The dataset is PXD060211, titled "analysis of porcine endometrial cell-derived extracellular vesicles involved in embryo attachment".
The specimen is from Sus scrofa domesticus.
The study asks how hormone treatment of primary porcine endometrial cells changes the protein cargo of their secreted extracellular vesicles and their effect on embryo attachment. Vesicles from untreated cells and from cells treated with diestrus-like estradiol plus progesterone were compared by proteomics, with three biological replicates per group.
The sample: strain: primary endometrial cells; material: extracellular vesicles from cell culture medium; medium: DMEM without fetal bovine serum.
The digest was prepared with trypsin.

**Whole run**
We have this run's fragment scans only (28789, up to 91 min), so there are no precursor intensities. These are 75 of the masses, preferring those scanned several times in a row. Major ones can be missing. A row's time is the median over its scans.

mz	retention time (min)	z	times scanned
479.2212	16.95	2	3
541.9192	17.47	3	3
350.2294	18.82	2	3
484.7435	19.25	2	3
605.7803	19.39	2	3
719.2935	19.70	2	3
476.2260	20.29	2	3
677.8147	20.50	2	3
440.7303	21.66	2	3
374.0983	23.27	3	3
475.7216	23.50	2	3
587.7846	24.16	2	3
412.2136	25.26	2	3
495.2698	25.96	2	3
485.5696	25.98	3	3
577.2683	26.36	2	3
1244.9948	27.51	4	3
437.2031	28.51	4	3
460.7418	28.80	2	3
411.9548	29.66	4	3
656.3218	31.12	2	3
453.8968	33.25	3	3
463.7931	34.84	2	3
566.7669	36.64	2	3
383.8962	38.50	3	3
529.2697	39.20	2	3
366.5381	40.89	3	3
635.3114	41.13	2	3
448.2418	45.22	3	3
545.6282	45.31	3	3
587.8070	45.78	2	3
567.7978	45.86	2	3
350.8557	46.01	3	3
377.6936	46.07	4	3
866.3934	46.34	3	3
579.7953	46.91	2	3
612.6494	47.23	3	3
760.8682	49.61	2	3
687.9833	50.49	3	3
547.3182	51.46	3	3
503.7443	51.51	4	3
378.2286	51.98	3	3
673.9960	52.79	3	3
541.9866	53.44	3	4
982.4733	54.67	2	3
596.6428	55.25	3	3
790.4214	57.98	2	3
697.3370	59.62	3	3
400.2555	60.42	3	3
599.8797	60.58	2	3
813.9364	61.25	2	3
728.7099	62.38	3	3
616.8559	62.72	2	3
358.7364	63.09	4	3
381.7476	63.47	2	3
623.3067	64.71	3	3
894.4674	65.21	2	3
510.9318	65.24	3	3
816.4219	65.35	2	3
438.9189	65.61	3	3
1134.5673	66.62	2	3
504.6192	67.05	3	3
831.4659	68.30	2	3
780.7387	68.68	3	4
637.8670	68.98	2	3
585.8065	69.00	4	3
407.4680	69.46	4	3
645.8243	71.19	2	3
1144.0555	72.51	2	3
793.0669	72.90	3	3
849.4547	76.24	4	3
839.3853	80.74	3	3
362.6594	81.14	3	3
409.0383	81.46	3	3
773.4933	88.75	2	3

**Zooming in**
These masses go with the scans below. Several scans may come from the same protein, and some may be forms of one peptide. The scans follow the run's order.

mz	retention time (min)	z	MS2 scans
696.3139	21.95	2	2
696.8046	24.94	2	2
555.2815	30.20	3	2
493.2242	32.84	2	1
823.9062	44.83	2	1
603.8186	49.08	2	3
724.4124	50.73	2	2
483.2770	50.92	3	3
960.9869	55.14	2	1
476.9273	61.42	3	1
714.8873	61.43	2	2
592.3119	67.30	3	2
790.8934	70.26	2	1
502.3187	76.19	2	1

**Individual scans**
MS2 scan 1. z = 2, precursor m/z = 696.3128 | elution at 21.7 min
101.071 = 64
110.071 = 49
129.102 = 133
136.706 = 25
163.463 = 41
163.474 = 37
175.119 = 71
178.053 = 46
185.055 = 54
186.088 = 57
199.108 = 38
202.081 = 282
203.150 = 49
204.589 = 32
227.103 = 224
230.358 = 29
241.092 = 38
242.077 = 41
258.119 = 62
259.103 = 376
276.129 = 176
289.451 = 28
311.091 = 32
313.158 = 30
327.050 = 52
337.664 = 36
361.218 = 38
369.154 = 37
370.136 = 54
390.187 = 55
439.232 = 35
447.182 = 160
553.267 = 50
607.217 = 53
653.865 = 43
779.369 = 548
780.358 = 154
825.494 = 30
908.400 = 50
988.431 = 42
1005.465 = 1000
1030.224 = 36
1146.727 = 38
Proposed peptide: SNGQPEPENTYR (very high, 99%)
From: IgG heavy chain (IGHG, L8B173)
Peak assignments: 101.071 is immonium Q | 175.119 is y1 | 185.055 is b2-17 | 186.088 is internal GQ | 199.108 is internal PE-28 | 202.081 is b2 | 227.103 is internal PE | 241.092 is b3-18 | 242.077 is b3-17 | 259.103 is b3 | 369.154 is b4-18 | 370.136 is b4-17 | 390.187 is y6(2+) | 439.232 is y3 | 553.267 is y4 | 779.369 is y6 | 908.400 is y7 | 988.431 is y8-17 | 1005.465 is y8

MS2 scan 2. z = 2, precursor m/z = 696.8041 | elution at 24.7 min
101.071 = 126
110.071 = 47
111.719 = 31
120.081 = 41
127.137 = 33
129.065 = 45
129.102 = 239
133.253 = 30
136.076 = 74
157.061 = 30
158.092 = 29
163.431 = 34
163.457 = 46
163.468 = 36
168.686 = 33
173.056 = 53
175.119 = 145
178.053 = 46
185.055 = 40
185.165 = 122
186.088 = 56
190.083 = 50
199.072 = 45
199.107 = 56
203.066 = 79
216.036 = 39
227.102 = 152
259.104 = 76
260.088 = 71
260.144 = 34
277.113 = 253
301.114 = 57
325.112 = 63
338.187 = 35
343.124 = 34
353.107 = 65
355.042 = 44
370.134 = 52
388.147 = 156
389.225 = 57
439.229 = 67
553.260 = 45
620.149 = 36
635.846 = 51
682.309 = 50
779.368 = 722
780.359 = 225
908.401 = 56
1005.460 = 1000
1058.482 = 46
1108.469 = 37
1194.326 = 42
Against scan 1, the neutral mass is about 0.98 Da heavier. Recurring here: scan 1's y1, y3, y6, y7 and y8. Moved by the same mass: scan 1's b2 to 203.066, b3 to 260.088.
Proposed peptide: SN(deam)GQPEPENTYR (very high, 98%)
From: IgG heavy chain (IGHG, L8B173)
Peak assignments: 101.071 is immonium Q | 136.076 is immonium Y | 158.092 is y1-17 | 173.056 is internal N(deam)G | 175.119 is y1 | 185.055 is b2-18 | 186.088 is internal GQ | 199.107 is internal PE-28 | 203.066 is b2 | 227.102 is internal PE | 260.088 is b3 | 301.114 is internal N(deam)GQ | 338.187 is y2 | 370.134 is b4-18 | 388.147 is b4 | 439.229 is y3 | 682.309 is y5 | 779.368 is y6 | 908.401 is y7 | 1005.460 is y8

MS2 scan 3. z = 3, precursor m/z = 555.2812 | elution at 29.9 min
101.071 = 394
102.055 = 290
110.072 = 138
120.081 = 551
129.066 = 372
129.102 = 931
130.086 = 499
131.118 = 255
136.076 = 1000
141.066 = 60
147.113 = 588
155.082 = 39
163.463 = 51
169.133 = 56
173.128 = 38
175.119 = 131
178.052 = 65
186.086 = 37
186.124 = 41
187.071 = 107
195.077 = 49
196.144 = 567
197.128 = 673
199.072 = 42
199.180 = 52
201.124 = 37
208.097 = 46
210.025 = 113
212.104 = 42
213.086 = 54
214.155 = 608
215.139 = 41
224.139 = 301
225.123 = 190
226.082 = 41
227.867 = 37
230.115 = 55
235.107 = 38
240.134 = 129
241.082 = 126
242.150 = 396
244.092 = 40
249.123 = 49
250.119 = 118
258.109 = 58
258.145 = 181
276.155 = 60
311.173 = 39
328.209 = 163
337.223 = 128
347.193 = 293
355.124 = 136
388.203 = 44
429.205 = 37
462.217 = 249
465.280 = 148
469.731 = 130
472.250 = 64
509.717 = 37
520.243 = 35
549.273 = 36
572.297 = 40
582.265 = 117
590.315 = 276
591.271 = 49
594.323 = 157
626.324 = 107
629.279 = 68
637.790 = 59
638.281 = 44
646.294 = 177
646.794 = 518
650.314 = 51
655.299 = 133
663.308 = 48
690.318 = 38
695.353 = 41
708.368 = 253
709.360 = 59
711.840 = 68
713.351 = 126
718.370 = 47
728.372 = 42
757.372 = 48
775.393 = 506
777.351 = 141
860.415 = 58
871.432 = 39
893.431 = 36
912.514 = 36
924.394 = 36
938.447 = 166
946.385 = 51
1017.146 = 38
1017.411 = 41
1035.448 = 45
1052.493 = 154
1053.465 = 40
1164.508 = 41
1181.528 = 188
Proposed peptide: QILQENYGQKDAEK (very high, 99%)
From: Farnesyl pyrophosphate synthase (A0A481DNJ7)
Peak assignments: 101.071 is a1 | 102.055 is immonium E | 129.102 is y1-18 | 130.086 is y1-17 | 136.076 is immonium Y | 147.113 is y1 | 186.086 is internal GQ | 187.071 is internal DA | 214.155 is a2 | 224.139 is b2-18 | 225.123 is b2-17 | 226.082 is internal EN-18 | 230.115 is internal QE-28 | 242.150 is b2 | 244.092 is internal EN | 258.109 is internal QE | 258.145 is y2-18 | 276.155 is y2 | 337.223 is b3-18 | 347.193 is y3 | 388.203 is y7(2+) | 429.205 is internal GQKD | 462.217 is y4 | 465.280 is b4-18 | 469.731 is y8(2+) | 549.273 is parent-18(3+) | 572.297 is y5-18 | 582.265 is y10-18(2+) | 590.315 is y5 | 591.271 is y10(2+) | 594.323 is b5-18 | 646.294 is y11-18(2+) | 646.794 is y11-17(2+) | 650.314 is b11-18(2+) | 655.299 is y11(2+) | 708.368 is b6-18 | 709.360 is b6-17 | 711.840 is y12(2+) | 718.370 is y6 | 757.372 is y7-18 | 775.393 is y7 | 871.432 is b7-18 | 938.447 is y8 | 1052.493 is y9 | 1164.508 is y10-17 | 1181.528 is y10

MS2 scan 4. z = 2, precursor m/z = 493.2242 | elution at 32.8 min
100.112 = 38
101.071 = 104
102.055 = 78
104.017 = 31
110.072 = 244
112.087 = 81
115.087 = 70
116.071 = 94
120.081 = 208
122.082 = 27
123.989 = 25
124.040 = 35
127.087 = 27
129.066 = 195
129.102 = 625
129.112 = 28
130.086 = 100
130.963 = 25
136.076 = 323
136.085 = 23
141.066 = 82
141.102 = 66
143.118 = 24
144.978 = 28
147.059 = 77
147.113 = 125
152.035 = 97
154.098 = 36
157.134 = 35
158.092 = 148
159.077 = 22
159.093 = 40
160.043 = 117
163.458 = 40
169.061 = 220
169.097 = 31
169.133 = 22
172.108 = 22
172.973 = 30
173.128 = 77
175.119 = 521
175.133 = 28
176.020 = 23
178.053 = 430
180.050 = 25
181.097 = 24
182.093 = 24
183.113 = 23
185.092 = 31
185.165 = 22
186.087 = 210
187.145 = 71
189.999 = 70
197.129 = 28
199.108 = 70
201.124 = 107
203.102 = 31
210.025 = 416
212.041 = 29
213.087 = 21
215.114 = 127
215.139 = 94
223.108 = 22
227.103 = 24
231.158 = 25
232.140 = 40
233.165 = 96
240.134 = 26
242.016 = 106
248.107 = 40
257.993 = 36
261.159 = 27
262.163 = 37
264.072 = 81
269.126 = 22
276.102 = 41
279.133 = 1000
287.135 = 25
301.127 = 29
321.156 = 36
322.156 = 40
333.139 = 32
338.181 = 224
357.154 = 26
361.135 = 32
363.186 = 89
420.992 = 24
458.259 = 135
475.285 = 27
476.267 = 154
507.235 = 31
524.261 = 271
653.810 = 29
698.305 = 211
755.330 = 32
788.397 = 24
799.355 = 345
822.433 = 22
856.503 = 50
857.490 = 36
Proposed peptide: GQTC[+71.0371]WYR picked at isotope +1 (moderate, 80%) / something unlisted (very low, 20%)
From: Farnesyl pyrophosphate synthase (A0A481DNJ7), if the peptide is right
Peak assignments: 101.071 is immonium Q | 112.087 is immonium R-17 | 129.112 is immonium R | 136.076 is immonium Y | 158.092 is a2 | 159.093 is immonium W | 169.061 is b2-17 | 175.119 is y1 | 186.087 is b2 | 269.126 is b3-18 | 287.135 is b3 | 321.156 is y2-17 | 338.181 is y2 | 507.235 is y3-17 | 524.261 is y3 | 698.305 is y4 | 799.355 is y5

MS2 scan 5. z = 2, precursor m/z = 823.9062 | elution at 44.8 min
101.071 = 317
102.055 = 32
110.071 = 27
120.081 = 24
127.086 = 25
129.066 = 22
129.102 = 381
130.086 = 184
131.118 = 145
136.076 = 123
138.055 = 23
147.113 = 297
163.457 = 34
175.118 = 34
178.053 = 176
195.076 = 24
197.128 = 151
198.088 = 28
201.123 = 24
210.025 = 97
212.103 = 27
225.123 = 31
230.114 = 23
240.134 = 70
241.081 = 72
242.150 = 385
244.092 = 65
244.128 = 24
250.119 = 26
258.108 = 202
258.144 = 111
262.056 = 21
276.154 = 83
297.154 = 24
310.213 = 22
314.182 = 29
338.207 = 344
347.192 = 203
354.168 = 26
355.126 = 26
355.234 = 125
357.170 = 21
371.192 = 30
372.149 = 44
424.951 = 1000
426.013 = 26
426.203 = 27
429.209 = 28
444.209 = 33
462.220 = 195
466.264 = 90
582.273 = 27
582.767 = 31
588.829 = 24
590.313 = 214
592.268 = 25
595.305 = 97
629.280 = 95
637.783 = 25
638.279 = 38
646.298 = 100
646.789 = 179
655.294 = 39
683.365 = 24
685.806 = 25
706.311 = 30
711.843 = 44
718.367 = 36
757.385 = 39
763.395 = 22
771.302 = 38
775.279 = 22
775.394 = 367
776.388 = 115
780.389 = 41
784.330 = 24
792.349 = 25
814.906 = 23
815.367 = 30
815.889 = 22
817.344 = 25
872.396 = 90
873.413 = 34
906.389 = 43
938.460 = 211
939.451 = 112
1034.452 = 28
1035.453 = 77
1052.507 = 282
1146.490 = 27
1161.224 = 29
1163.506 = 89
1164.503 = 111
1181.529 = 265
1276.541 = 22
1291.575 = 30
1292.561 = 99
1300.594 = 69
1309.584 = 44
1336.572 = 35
Compared with scan 3, the neutral mass is about 17.02 Da lighter. Shared peaks include scan 3's y5, y6, y7, y8, y9, y10, y11(2+) and y12(2+). Shifted by that mass: that scan's b2 to 225.123.
Proposed peptide: (pyro)-QILQENYGQKDAEK (very high, 99%)
From: Farnesyl pyrophosphate synthase (A0A481DNJ7)
Peak assignments: 101.071 is immonium Q | 102.055 is immonium E | 129.102 is y1-18 | 130.086 is y1-17 | 136.076 is immonium Y | 147.113 is y1 | 197.128 is a2 | 225.123 is b2 | 230.114 is internal QE-28 | 242.150 is internal LQ | 244.092 is internal EN | 244.128 is internal KD | 258.108 is internal QE | 258.144 is y2-18 | 276.154 is y2 | 310.213 is a3 | 314.182 is internal GQK | 338.207 is b3 | 347.192 is y3 | 355.234 is internal ILQ | 371.192 is internal LQE | 372.149 is internal QEN | 429.209 is internal GQKD | 444.209 is y4-18 | 462.220 is y4 | 466.264 is b4 | 582.273 is y10-18(2+) | 582.767 is y10-17(2+) | 590.313 is y5 | 595.305 is b5 | 646.298 is y11-18(2+) | 646.789 is y11-17(2+) | 655.294 is y11(2+) | 711.843 is y12(2+) | 718.367 is y6 | 757.385 is y7-18 | 775.394 is y7 | 814.906 is parent-18(2+) | 938.460 is y8 | 1052.507 is y9 | 1164.503 is y10-17 | 1181.529 is y10 | 1291.575 is y11-18 | 1292.561 is y11-17 | 1300.594 is b11 | 1309.584 is y11

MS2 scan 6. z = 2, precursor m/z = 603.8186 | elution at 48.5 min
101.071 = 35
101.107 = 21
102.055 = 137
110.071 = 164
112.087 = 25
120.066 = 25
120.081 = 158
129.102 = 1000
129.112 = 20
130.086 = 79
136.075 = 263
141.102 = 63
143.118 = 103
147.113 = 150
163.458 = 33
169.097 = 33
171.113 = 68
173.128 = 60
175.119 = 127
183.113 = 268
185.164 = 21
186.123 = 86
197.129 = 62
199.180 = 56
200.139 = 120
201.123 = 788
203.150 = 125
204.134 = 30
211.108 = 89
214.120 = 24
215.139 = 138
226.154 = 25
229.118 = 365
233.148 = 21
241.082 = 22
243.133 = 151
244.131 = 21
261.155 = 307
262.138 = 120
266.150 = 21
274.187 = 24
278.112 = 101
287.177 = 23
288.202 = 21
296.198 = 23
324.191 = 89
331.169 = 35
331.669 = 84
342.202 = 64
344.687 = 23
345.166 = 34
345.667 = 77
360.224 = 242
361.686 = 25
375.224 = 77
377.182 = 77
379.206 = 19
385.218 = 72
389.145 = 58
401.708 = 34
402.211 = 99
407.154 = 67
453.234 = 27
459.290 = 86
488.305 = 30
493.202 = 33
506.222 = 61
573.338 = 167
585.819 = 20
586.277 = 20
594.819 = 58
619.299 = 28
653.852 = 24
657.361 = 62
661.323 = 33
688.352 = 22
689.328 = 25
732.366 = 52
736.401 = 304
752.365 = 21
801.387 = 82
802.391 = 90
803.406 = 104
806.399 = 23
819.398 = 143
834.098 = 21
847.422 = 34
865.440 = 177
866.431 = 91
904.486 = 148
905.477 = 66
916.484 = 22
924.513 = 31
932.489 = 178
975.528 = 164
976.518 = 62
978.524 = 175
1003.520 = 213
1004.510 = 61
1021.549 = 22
Proposed peptide: EVLEYNVVGGK (high, 90%)
From: Farnesyl pyrophosphate synthase (A0A481DNJ7)
Peak assignments: 101.107 is immonium K | 102.055 is a1 | 129.102 is y1-18 | 130.086 is y1-17 | 136.075 is immonium Y | 147.113 is y1 | 186.123 is y2-18 | 201.123 is a2 | 204.134 is y2 | 211.108 is b2-18 | 214.120 is internal VGG | 229.118 is b2 | 244.131 is y3-17 | 261.155 is y3 | 287.177 is y6(2+) | 324.191 is b3-18 | 342.202 is b3 | 360.224 is y4 | 377.182 is internal YNV | 389.145 is internal EYN-18 | 407.154 is internal EYN | 453.234 is b4-18 | 459.290 is y5 | 506.222 is internal EYNV | 573.338 is y6 | 594.819 is parent-18(2+) | 736.401 is y7 | 847.422 is b7 | 865.440 is y8 | 978.524 is y9 | 1003.520 is b9

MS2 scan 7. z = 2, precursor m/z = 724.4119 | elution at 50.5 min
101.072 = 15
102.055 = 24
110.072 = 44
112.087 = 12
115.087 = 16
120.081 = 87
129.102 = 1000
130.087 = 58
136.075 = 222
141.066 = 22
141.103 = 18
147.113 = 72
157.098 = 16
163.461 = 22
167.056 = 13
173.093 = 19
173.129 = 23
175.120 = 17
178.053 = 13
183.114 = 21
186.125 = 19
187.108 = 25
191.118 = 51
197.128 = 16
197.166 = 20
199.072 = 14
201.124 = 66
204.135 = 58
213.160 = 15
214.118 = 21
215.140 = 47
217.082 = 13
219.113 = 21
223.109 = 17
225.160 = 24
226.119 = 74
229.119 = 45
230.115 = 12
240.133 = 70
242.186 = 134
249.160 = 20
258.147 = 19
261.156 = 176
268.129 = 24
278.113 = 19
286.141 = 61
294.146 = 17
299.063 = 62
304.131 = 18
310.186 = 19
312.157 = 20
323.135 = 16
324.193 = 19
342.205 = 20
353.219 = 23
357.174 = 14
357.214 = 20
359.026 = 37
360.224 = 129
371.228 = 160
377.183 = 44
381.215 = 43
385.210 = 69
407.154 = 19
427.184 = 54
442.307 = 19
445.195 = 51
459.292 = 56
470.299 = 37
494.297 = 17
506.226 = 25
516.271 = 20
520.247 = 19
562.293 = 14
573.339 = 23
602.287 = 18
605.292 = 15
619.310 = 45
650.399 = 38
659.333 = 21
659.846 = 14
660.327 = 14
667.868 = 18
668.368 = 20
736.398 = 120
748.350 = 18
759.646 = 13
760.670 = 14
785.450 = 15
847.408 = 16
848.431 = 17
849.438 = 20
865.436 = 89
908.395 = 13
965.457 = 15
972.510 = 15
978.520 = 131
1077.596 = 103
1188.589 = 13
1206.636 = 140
Relative to scan 6, the neutral mass is about 241.19 Da heavier. The peaks in common include that scan's y2, y3, y4, y5, y6, y7, y8 and y9. Shifted by that mass: scan 6's b2 to 470.299 (b4 here).
Proposed peptide: LKEVLEYNVVGGK (very high, 99%)
From: Farnesyl pyrophosphate synthase (A0A481DNJ7)
Peak assignments: 102.055 is immonium E | 129.102 is y1-18 | 130.087 is y1-17 | 136.075 is immonium Y | 147.113 is y1 | 186.125 is y2-18 | 187.108 is y2-17 | 204.135 is y2 | 214.118 is internal VGG | 225.160 is b2-17 | 242.186 is b2 | 261.156 is y3 | 324.193 is internal EVL-18 | 342.205 is internal EVL | 353.219 is b3-18 | 357.214 is internal KEV | 360.224 is y4 | 371.228 is b3 | 377.183 is internal YNV | 407.154 is internal EYN | 459.292 is y5 | 470.299 is b4 | 506.226 is internal EYNV | 573.339 is y6 | 667.868 is y12(2+) | 668.368 is y12(2+) M+1 | 736.398 is y7 | 865.436 is y8 | 972.510 is b8-17 | 978.520 is y9 | 1077.596 is y10 | 1206.636 is y11

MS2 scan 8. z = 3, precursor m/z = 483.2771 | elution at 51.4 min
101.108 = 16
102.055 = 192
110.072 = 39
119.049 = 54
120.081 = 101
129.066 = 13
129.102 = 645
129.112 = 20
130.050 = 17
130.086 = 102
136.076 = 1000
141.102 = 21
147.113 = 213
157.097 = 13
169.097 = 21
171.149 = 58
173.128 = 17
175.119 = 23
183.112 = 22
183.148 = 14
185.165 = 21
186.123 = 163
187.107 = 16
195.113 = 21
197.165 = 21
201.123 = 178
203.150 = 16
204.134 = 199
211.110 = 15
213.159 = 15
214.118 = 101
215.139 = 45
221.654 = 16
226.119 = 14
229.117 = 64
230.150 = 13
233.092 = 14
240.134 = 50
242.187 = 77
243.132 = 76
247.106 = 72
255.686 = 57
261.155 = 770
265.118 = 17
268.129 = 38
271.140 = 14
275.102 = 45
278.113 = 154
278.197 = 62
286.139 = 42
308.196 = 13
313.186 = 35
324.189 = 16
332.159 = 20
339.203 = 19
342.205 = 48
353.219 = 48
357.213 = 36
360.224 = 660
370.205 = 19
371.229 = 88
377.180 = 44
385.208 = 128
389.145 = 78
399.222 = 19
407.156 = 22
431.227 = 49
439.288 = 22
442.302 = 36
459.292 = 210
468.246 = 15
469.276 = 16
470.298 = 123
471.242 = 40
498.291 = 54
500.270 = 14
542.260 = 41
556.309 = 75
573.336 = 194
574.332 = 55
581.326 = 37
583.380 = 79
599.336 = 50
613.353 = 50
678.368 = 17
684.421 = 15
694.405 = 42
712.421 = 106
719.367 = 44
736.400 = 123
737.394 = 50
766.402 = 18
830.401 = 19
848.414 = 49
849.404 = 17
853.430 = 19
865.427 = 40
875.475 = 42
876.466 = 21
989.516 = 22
Same neutral mass as scan 7, at another charge. Shared peaks include that scan's b4, y1, y2, y3, y4, y5, y6 and y7.
Proposed peptide: LKEVLEYNVVGGK (very high, 99%)
From: Farnesyl pyrophosphate synthase (A0A481DNJ7)
Peak assignments: 101.108 is immonium K | 102.055 is immonium E | 129.102 is y1-18 | 130.086 is y1-17 | 136.076 is immonium Y | 147.113 is y1 | 157.097 is internal VG | 185.165 is internal VL-28 | 186.123 is y2-18 | 187.107 is y2-17 | 201.123 is internal EV-28 | 204.134 is y2 | 213.159 is internal VL | 214.118 is internal NV | 215.139 is internal LE-28 | 229.117 is internal EV | 230.150 is y5(2+) | 242.187 is b2 | 243.132 is internal LE | 261.155 is y3 | 278.113 is internal YN | 313.186 is internal NVV | 339.203 is internal KEV-18 | 353.219 is b3-18 | 357.213 is internal KEV | 360.224 is y4 | 370.205 is internal NVVG | 371.229 is b3 | 377.180 is internal YNV | 389.145 is internal EYN-18 | 407.156 is internal EYN | 442.302 is a4 | 459.292 is y5 | 470.298 is b4 | 471.242 is internal EVLE | 556.309 is y6-17 | 573.336 is y6 | 583.380 is b5 | 694.405 is b6-18 | 712.421 is b6 | 719.367 is y7-17 | 736.400 is y7 | 848.414 is y8-17

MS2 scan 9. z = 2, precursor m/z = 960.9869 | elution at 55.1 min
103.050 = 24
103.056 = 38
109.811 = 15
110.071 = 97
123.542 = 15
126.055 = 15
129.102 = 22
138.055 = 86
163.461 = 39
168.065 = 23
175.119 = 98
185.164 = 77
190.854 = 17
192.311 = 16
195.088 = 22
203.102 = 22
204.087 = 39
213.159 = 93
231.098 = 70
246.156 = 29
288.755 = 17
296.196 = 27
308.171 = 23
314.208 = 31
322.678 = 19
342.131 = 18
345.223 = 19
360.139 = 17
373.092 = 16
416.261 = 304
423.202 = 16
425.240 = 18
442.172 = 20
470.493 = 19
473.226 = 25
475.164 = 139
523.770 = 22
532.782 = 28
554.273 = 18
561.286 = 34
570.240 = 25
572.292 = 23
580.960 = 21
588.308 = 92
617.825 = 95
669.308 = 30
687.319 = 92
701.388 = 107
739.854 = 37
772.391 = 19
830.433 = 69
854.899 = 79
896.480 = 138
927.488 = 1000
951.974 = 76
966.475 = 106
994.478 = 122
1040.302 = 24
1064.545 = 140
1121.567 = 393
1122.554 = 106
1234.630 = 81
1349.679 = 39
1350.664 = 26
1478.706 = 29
Proposed peptide: VLTEEDIGHPEIGDAVAR (very high, 99%)
From: a variant or close relative of Farnesyl pyrophosphate synthase (A0A481DNJ7)
Peak assignments: 110.071 is immonium H | 175.119 is y1 | 185.164 is a2 | 195.088 is internal GH | 203.102 is internal TE-28 | 213.159 is b2 | 231.098 is internal TE | 246.156 is y2 | 296.196 is b3-18 | 308.171 is internal IGH | 314.208 is b3 | 342.131 is internal TEE-18 | 345.223 is y3 | 360.139 is internal TEE | 416.261 is y4 | 425.240 is b4-18 | 473.226 is internal LTEE | 475.164 is internal TEED | 523.770 is y10-18(2+) | 532.782 is y10(2+) | 554.273 is b5-18 | 561.286 is y11(2+) | 572.292 is b5 | 588.308 is y6 | 617.825 is y12(2+) | 669.308 is b6-18 | 687.319 is b6 | 701.388 is y7 | 739.854 is y14(2+) | 830.433 is y8 | 854.899 is y16(2+) | 927.488 is y9 | 951.974 is parent-18(2+) | 994.478 is b9 | 1064.545 is y10 | 1121.567 is y11 | 1349.679 is y13 | 1478.706 is y14

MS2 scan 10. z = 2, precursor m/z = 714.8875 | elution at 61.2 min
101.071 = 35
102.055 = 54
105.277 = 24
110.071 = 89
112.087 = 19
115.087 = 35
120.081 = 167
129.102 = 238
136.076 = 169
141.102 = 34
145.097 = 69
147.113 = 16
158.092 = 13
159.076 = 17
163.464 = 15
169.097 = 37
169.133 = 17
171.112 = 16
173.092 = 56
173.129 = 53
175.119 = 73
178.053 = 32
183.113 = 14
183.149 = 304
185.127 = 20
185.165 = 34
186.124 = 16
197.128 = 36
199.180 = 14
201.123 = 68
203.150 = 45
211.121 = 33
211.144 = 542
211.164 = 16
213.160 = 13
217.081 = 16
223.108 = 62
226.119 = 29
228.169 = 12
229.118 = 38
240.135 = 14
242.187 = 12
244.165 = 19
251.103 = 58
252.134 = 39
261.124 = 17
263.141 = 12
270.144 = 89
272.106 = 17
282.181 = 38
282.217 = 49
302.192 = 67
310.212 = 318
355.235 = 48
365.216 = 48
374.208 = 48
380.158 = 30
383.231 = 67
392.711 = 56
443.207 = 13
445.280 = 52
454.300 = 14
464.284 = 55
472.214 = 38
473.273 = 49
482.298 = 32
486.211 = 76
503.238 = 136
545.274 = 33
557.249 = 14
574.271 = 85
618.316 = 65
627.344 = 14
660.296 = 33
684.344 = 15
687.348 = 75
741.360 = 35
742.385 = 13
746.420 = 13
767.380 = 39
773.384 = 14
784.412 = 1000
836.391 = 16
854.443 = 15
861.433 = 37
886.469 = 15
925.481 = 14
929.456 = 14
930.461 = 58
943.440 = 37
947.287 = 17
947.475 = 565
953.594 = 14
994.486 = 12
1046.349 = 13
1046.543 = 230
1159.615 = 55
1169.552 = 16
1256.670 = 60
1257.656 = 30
Proposed peptide: TAPLVYPLAPC[+71.0371]GR (high, 90%)
From: IgG heavy chain (IGHG, L8B173)
Peak assignments: 112.087 is immonium R-17 | 136.076 is immonium Y | 141.102 is internal AP-28 | 145.097 is a2 | 158.092 is y1-17 | 169.097 is internal AP | 173.092 is b2 | 175.119 is y1 | 183.149 is internal PL-28 | 185.127 is internal LA | 185.165 is internal LV-28 | 211.144 is internal PL | 213.160 is internal LV | 252.134 is b3-18 | 261.124 is internal YP | 263.141 is internal VY | 270.144 is b3 | 272.106 is internal PC[+71.0371] | 282.181 is internal APL | 310.212 is internal PLV | 355.235 is a4 | 365.216 is b4-18 | 374.208 is internal YPL | 383.231 is b4 | 392.711 is y7(2+) | 454.300 is a5 | 464.284 is b5-18 | 473.273 is internal PLVY | 482.298 is b5 | 486.211 is y4-17 | 503.238 is y4 | 557.249 is y5-17 | 574.271 is y5 | 627.344 is b6-18 | 687.348 is y6 | 767.380 is y7-17 | 784.412 is y7 | 930.461 is y8-17 | 947.475 is y8 | 1046.543 is y9 | 1159.615 is y10 | 1256.670 is y11

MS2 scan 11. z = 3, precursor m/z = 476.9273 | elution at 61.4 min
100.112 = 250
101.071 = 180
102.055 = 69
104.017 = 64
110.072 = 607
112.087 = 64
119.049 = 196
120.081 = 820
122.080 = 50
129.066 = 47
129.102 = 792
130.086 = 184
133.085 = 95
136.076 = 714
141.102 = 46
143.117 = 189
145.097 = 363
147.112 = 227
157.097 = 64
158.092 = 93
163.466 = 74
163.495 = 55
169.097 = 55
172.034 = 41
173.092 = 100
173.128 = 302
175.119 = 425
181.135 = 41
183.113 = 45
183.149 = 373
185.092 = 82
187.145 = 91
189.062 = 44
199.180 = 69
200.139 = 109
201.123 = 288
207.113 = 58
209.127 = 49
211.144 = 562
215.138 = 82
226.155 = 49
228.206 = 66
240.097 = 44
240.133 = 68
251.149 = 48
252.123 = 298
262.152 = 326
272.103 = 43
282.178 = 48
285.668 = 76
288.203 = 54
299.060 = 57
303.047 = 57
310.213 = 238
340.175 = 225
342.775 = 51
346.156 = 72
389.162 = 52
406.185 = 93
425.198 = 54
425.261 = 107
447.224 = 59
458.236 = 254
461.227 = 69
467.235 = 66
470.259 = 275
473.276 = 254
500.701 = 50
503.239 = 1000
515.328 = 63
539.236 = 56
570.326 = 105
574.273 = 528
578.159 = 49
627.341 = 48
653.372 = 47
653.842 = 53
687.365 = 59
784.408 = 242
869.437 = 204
The same neutral mass as scan 10, in a different charge state and at about the same time. Shared peaks include scan 10's b2, y1, y4, y5 and y7.
Proposed peptide: TAPLVYPLAPC[+71.0371]GR (high, 90%)
From: IgG heavy chain (IGHG, L8B173)
Peak assignments: 112.087 is immonium R-17 | 136.076 is immonium Y | 145.097 is a2 | 158.092 is y1-17 | 173.092 is b2 | 175.119 is y1 | 252.123 is y4(2+) | 282.178 is internal APL | 310.213 is internal PLV | 389.162 is y3-17 | 406.185 is y3 | 473.276 is internal PLVY | 503.239 is y4 | 570.326 is internal PLVYP | 574.273 is y5 | 627.341 is b6-18 | 687.365 is y6 | 784.408 is y7

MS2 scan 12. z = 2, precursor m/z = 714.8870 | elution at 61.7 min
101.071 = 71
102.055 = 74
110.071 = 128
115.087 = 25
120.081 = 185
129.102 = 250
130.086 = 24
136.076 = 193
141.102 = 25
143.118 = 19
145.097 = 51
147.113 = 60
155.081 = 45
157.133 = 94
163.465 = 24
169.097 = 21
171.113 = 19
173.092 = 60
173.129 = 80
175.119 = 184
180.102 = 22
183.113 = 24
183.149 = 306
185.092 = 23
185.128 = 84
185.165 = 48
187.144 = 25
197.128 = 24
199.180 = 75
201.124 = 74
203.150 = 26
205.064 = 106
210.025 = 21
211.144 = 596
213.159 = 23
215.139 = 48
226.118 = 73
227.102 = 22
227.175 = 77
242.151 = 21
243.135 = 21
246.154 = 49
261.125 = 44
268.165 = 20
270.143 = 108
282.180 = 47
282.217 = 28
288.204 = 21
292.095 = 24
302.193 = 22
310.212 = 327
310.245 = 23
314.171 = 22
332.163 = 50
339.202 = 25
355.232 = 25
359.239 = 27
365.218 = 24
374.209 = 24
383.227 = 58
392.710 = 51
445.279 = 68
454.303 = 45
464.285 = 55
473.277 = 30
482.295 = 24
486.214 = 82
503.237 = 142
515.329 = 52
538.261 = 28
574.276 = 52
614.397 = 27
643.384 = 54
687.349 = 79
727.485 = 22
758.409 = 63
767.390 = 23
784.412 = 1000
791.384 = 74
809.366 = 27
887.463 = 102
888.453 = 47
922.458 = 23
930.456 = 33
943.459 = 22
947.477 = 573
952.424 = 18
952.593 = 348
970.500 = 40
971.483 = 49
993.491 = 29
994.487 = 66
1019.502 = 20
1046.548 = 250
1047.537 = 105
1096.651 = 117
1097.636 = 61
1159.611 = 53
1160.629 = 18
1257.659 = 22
Same neutral mass as scan 11, in a different charge state and at about the same time. Shared peaks include that scan's b2, y1, y4, y5 and y7.
Proposed peptide: TAPLVYPLAPC[+71.0371]GR (high, 90%)
From: IgG heavy chain (IGHG, L8B173)
Peak assignments: 136.076 is immonium Y | 145.097 is a2 | 155.081 is b2-18 | 173.092 is b2 | 175.119 is y1 | 242.151 is a3 | 270.143 is b3 | 282.180 is internal APL | 310.212 is internal PLV | 355.232 is a4 | 365.218 is b4-18 | 374.209 is internal YPL | 383.227 is b4 | 392.710 is y7(2+) | 454.303 is a5 | 464.285 is b5-18 | 473.277 is internal PLVY | 482.295 is b5 | 486.214 is y4-17 | 503.237 is y4 | 574.276 is y5 | 767.390 is y7-17 | 784.412 is y7 | 930.456 is y8-17 | 947.477 is y8 | 1046.548 is y9

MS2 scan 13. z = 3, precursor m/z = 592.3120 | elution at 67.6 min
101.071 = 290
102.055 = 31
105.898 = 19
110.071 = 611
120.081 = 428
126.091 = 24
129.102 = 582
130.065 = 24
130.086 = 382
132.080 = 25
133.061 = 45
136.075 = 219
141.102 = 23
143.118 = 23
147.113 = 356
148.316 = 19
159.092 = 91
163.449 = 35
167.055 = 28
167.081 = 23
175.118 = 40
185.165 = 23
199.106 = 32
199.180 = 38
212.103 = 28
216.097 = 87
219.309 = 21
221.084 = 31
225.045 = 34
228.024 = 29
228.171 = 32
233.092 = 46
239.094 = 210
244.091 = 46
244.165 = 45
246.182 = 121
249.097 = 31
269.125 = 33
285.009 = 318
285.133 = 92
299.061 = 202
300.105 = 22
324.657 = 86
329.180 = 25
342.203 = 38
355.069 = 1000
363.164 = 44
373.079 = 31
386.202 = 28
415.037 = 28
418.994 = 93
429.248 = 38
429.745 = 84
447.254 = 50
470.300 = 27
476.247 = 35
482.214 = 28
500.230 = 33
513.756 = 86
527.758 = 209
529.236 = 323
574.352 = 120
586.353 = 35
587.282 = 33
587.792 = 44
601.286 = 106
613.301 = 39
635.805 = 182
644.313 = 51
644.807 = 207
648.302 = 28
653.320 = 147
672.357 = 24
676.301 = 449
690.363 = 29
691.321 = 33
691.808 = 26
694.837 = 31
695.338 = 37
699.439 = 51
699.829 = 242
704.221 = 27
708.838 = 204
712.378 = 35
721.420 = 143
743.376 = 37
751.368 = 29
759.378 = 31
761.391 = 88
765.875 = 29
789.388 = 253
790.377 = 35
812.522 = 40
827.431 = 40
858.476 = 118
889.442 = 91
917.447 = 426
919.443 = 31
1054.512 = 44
Proposed peptide: ERQDFIQHFSQIVK (very high, 99%)
From: Farnesyl pyrophosphate synthase (A0A481DNJ7)
Peak assignments: 101.071 is immonium Q | 102.055 is a1 | 110.071 is immonium H | 120.081 is immonium F | 129.102 is y1-18 | 130.086 is y1-17 | 147.113 is y1 | 216.097 is internal SQ | 228.171 is y2-18 | 244.091 is internal QD | 244.165 is y4(2+) | 246.182 is y2 | 269.125 is b2-17 | 285.133 is internal HF | 329.180 is internal SQI | 363.164 is internal FSQ | 429.745 is y7(2+) | 470.300 is y4-17 | 476.247 is internal FSQI | 527.758 is b8(2+) | 529.236 is b4 | 574.352 is y5 | 601.286 is b9(2+) | 635.805 is b10-18(2+) | 644.807 is b10(2+) | 672.357 is y11-18(2+) | 676.301 is b5 | 699.829 is b11-18(2+) | 708.838 is b11(2+) | 721.420 is y6 | 761.391 is a6 | 789.388 is b6 | 858.476 is y7 | 917.447 is b7 | 1054.512 is b8

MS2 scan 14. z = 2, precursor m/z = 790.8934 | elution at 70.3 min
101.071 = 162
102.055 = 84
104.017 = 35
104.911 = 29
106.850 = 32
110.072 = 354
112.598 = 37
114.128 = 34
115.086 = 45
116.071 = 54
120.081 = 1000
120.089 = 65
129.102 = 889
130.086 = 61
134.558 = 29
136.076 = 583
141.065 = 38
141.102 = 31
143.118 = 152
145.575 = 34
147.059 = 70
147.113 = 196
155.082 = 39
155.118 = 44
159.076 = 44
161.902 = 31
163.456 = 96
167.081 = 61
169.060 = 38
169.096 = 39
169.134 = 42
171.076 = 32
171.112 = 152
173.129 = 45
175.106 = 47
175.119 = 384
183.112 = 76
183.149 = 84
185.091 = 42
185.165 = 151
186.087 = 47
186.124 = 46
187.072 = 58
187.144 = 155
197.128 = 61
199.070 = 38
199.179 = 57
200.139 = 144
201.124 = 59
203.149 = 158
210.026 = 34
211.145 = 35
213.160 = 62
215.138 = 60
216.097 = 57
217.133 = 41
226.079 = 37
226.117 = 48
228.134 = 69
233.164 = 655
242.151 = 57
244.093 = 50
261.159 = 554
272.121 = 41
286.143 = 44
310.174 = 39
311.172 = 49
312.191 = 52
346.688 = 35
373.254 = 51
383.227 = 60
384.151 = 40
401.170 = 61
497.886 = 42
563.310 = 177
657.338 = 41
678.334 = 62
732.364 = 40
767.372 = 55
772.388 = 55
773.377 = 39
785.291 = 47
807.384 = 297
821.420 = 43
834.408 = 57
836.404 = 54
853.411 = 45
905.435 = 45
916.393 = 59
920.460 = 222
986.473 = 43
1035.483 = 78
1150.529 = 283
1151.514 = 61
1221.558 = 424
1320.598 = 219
Proposed peptide: FLVADDIEDSSLTR (very high, 99%)
From: Farnesyl pyrophosphate synthase (A0A481DNJ7)
Peak assignments: 102.055 is immonium E | 120.081 is immonium F | 175.119 is y1 | 233.164 is a2 | 261.159 is b2 | 563.310 is y5 | 678.334 is y6 | 807.384 is y7 | 920.460 is y8 | 1035.483 is y9 | 1150.529 is y10 | 1221.558 is y11

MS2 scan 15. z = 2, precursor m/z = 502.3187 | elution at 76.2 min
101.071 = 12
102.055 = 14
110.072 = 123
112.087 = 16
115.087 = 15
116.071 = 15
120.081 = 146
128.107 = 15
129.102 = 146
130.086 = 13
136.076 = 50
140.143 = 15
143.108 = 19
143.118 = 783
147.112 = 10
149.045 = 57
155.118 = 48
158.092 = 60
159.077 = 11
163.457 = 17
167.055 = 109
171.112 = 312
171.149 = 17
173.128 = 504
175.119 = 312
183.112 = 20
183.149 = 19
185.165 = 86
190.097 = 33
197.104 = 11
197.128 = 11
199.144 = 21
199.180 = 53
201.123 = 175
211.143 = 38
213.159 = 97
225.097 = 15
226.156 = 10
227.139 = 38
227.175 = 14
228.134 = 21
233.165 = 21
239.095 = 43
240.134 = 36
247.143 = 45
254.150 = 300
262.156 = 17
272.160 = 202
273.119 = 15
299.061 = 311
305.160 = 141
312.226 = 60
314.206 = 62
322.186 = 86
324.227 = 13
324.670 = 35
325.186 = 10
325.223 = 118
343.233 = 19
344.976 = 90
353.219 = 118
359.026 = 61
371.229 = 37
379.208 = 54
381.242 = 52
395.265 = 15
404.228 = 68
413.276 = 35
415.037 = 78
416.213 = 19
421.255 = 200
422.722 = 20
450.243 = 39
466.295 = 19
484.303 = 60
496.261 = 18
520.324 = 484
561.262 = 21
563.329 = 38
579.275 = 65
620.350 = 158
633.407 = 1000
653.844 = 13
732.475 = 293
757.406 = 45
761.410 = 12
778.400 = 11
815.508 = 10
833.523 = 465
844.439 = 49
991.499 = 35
Proposed peptide: GITVLVVFR (very high, 99%)
From: Farnesyl pyrophosphate synthase (A0A481DNJ7)
Peak assignments: 112.087 is immonium R-17 | 120.081 is immonium F | 143.118 is a2 | 158.092 is y1-17 | 171.112 is b2 | 171.149 is internal VV-28 | 173.128 is internal TV-28 | 175.119 is y1 | 183.112 is internal TV-18 | 185.165 is internal VL-28 | 199.144 is internal VV | 201.123 is internal TV | 213.159 is internal VL | 247.143 is internal VF | 254.150 is b3-18 | 272.160 is b3 | 305.160 is y2-17 | 312.226 is internal VLV | 314.206 is internal ITV | 322.186 is y2 | 343.233 is a4 | 353.219 is b4-18 | 371.229 is b4 | 404.228 is y3-17 | 413.276 is internal TVLV | 421.255 is y3 | 520.324 is y4 | 633.407 is y5 | 732.475 is y6 | 815.508 is y7-18 | 833.523 is y7
Apparently also in the isolation window: TGEKYPLIIFSHGLGAFR (4+), giving 159.077 is b2 | 416.213 is b4 | 450.243 is y4 | 563.329 is y5 | 579.275 is b5 | 620.350 is y6 | 757.406 is y7 | 844.439 is y8

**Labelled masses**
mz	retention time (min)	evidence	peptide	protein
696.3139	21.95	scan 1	SNGQPEPENTYR	IGHG
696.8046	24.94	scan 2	SN(deam)GQPEPENTYR	IGHG
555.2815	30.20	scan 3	QILQENYGQKDAEK	Farnesyl pyrophosphate synthase (A0A481DNJ7)
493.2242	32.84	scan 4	GQTC[+71.0371]WYR picked at isotope +1 (uncertain)	Farnesyl pyrophosphate synthase (A0A481DNJ7), if the peptide is right
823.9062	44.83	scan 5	(pyro)-QILQENYGQKDAEK	Farnesyl pyrophosphate synthase (A0A481DNJ7)
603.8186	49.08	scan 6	EVLEYNVVGGK	Farnesyl pyrophosphate synthase (A0A481DNJ7)
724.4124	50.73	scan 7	LKEVLEYNVVGGK	Farnesyl pyrophosphate synthase (A0A481DNJ7)
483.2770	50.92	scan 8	LKEVLEYNVVGGK	Farnesyl pyrophosphate synthase (A0A481DNJ7)
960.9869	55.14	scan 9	VLTEEDIGHPEIGDAVAR	a variant or close relative of Farnesyl pyrophosphate synthase (A0A481DNJ7)
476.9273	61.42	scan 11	TAPLVYPLAPC[+71.0371]GR	IGHG
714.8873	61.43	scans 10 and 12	TAPLVYPLAPC[+71.0371]GR	IGHG
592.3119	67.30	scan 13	ERQDFIQHFSQIVK	Farnesyl pyrophosphate synthase (A0A481DNJ7)
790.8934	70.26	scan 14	FLVADDIEDSSLTR	Farnesyl pyrophosphate synthase (A0A481DNJ7)
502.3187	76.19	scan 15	GITVLVVFR	Farnesyl pyrophosphate synthase (A0A481DNJ7)

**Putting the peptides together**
- Scans 1, 2, 10, 11 and 12: 2 peptides of IgG heavy chain (IGHG, L8B173). These scans cover residues 145-157 and 403-414 of its 469 residues.
- Scans 3, 5, 6, 7, 8, 9, 13, 14 and 15: 7 peptides of Farnesyl pyrophosphate synthase (A0A481DNJ7) or of its close relatives. Scan 4 may belong here too.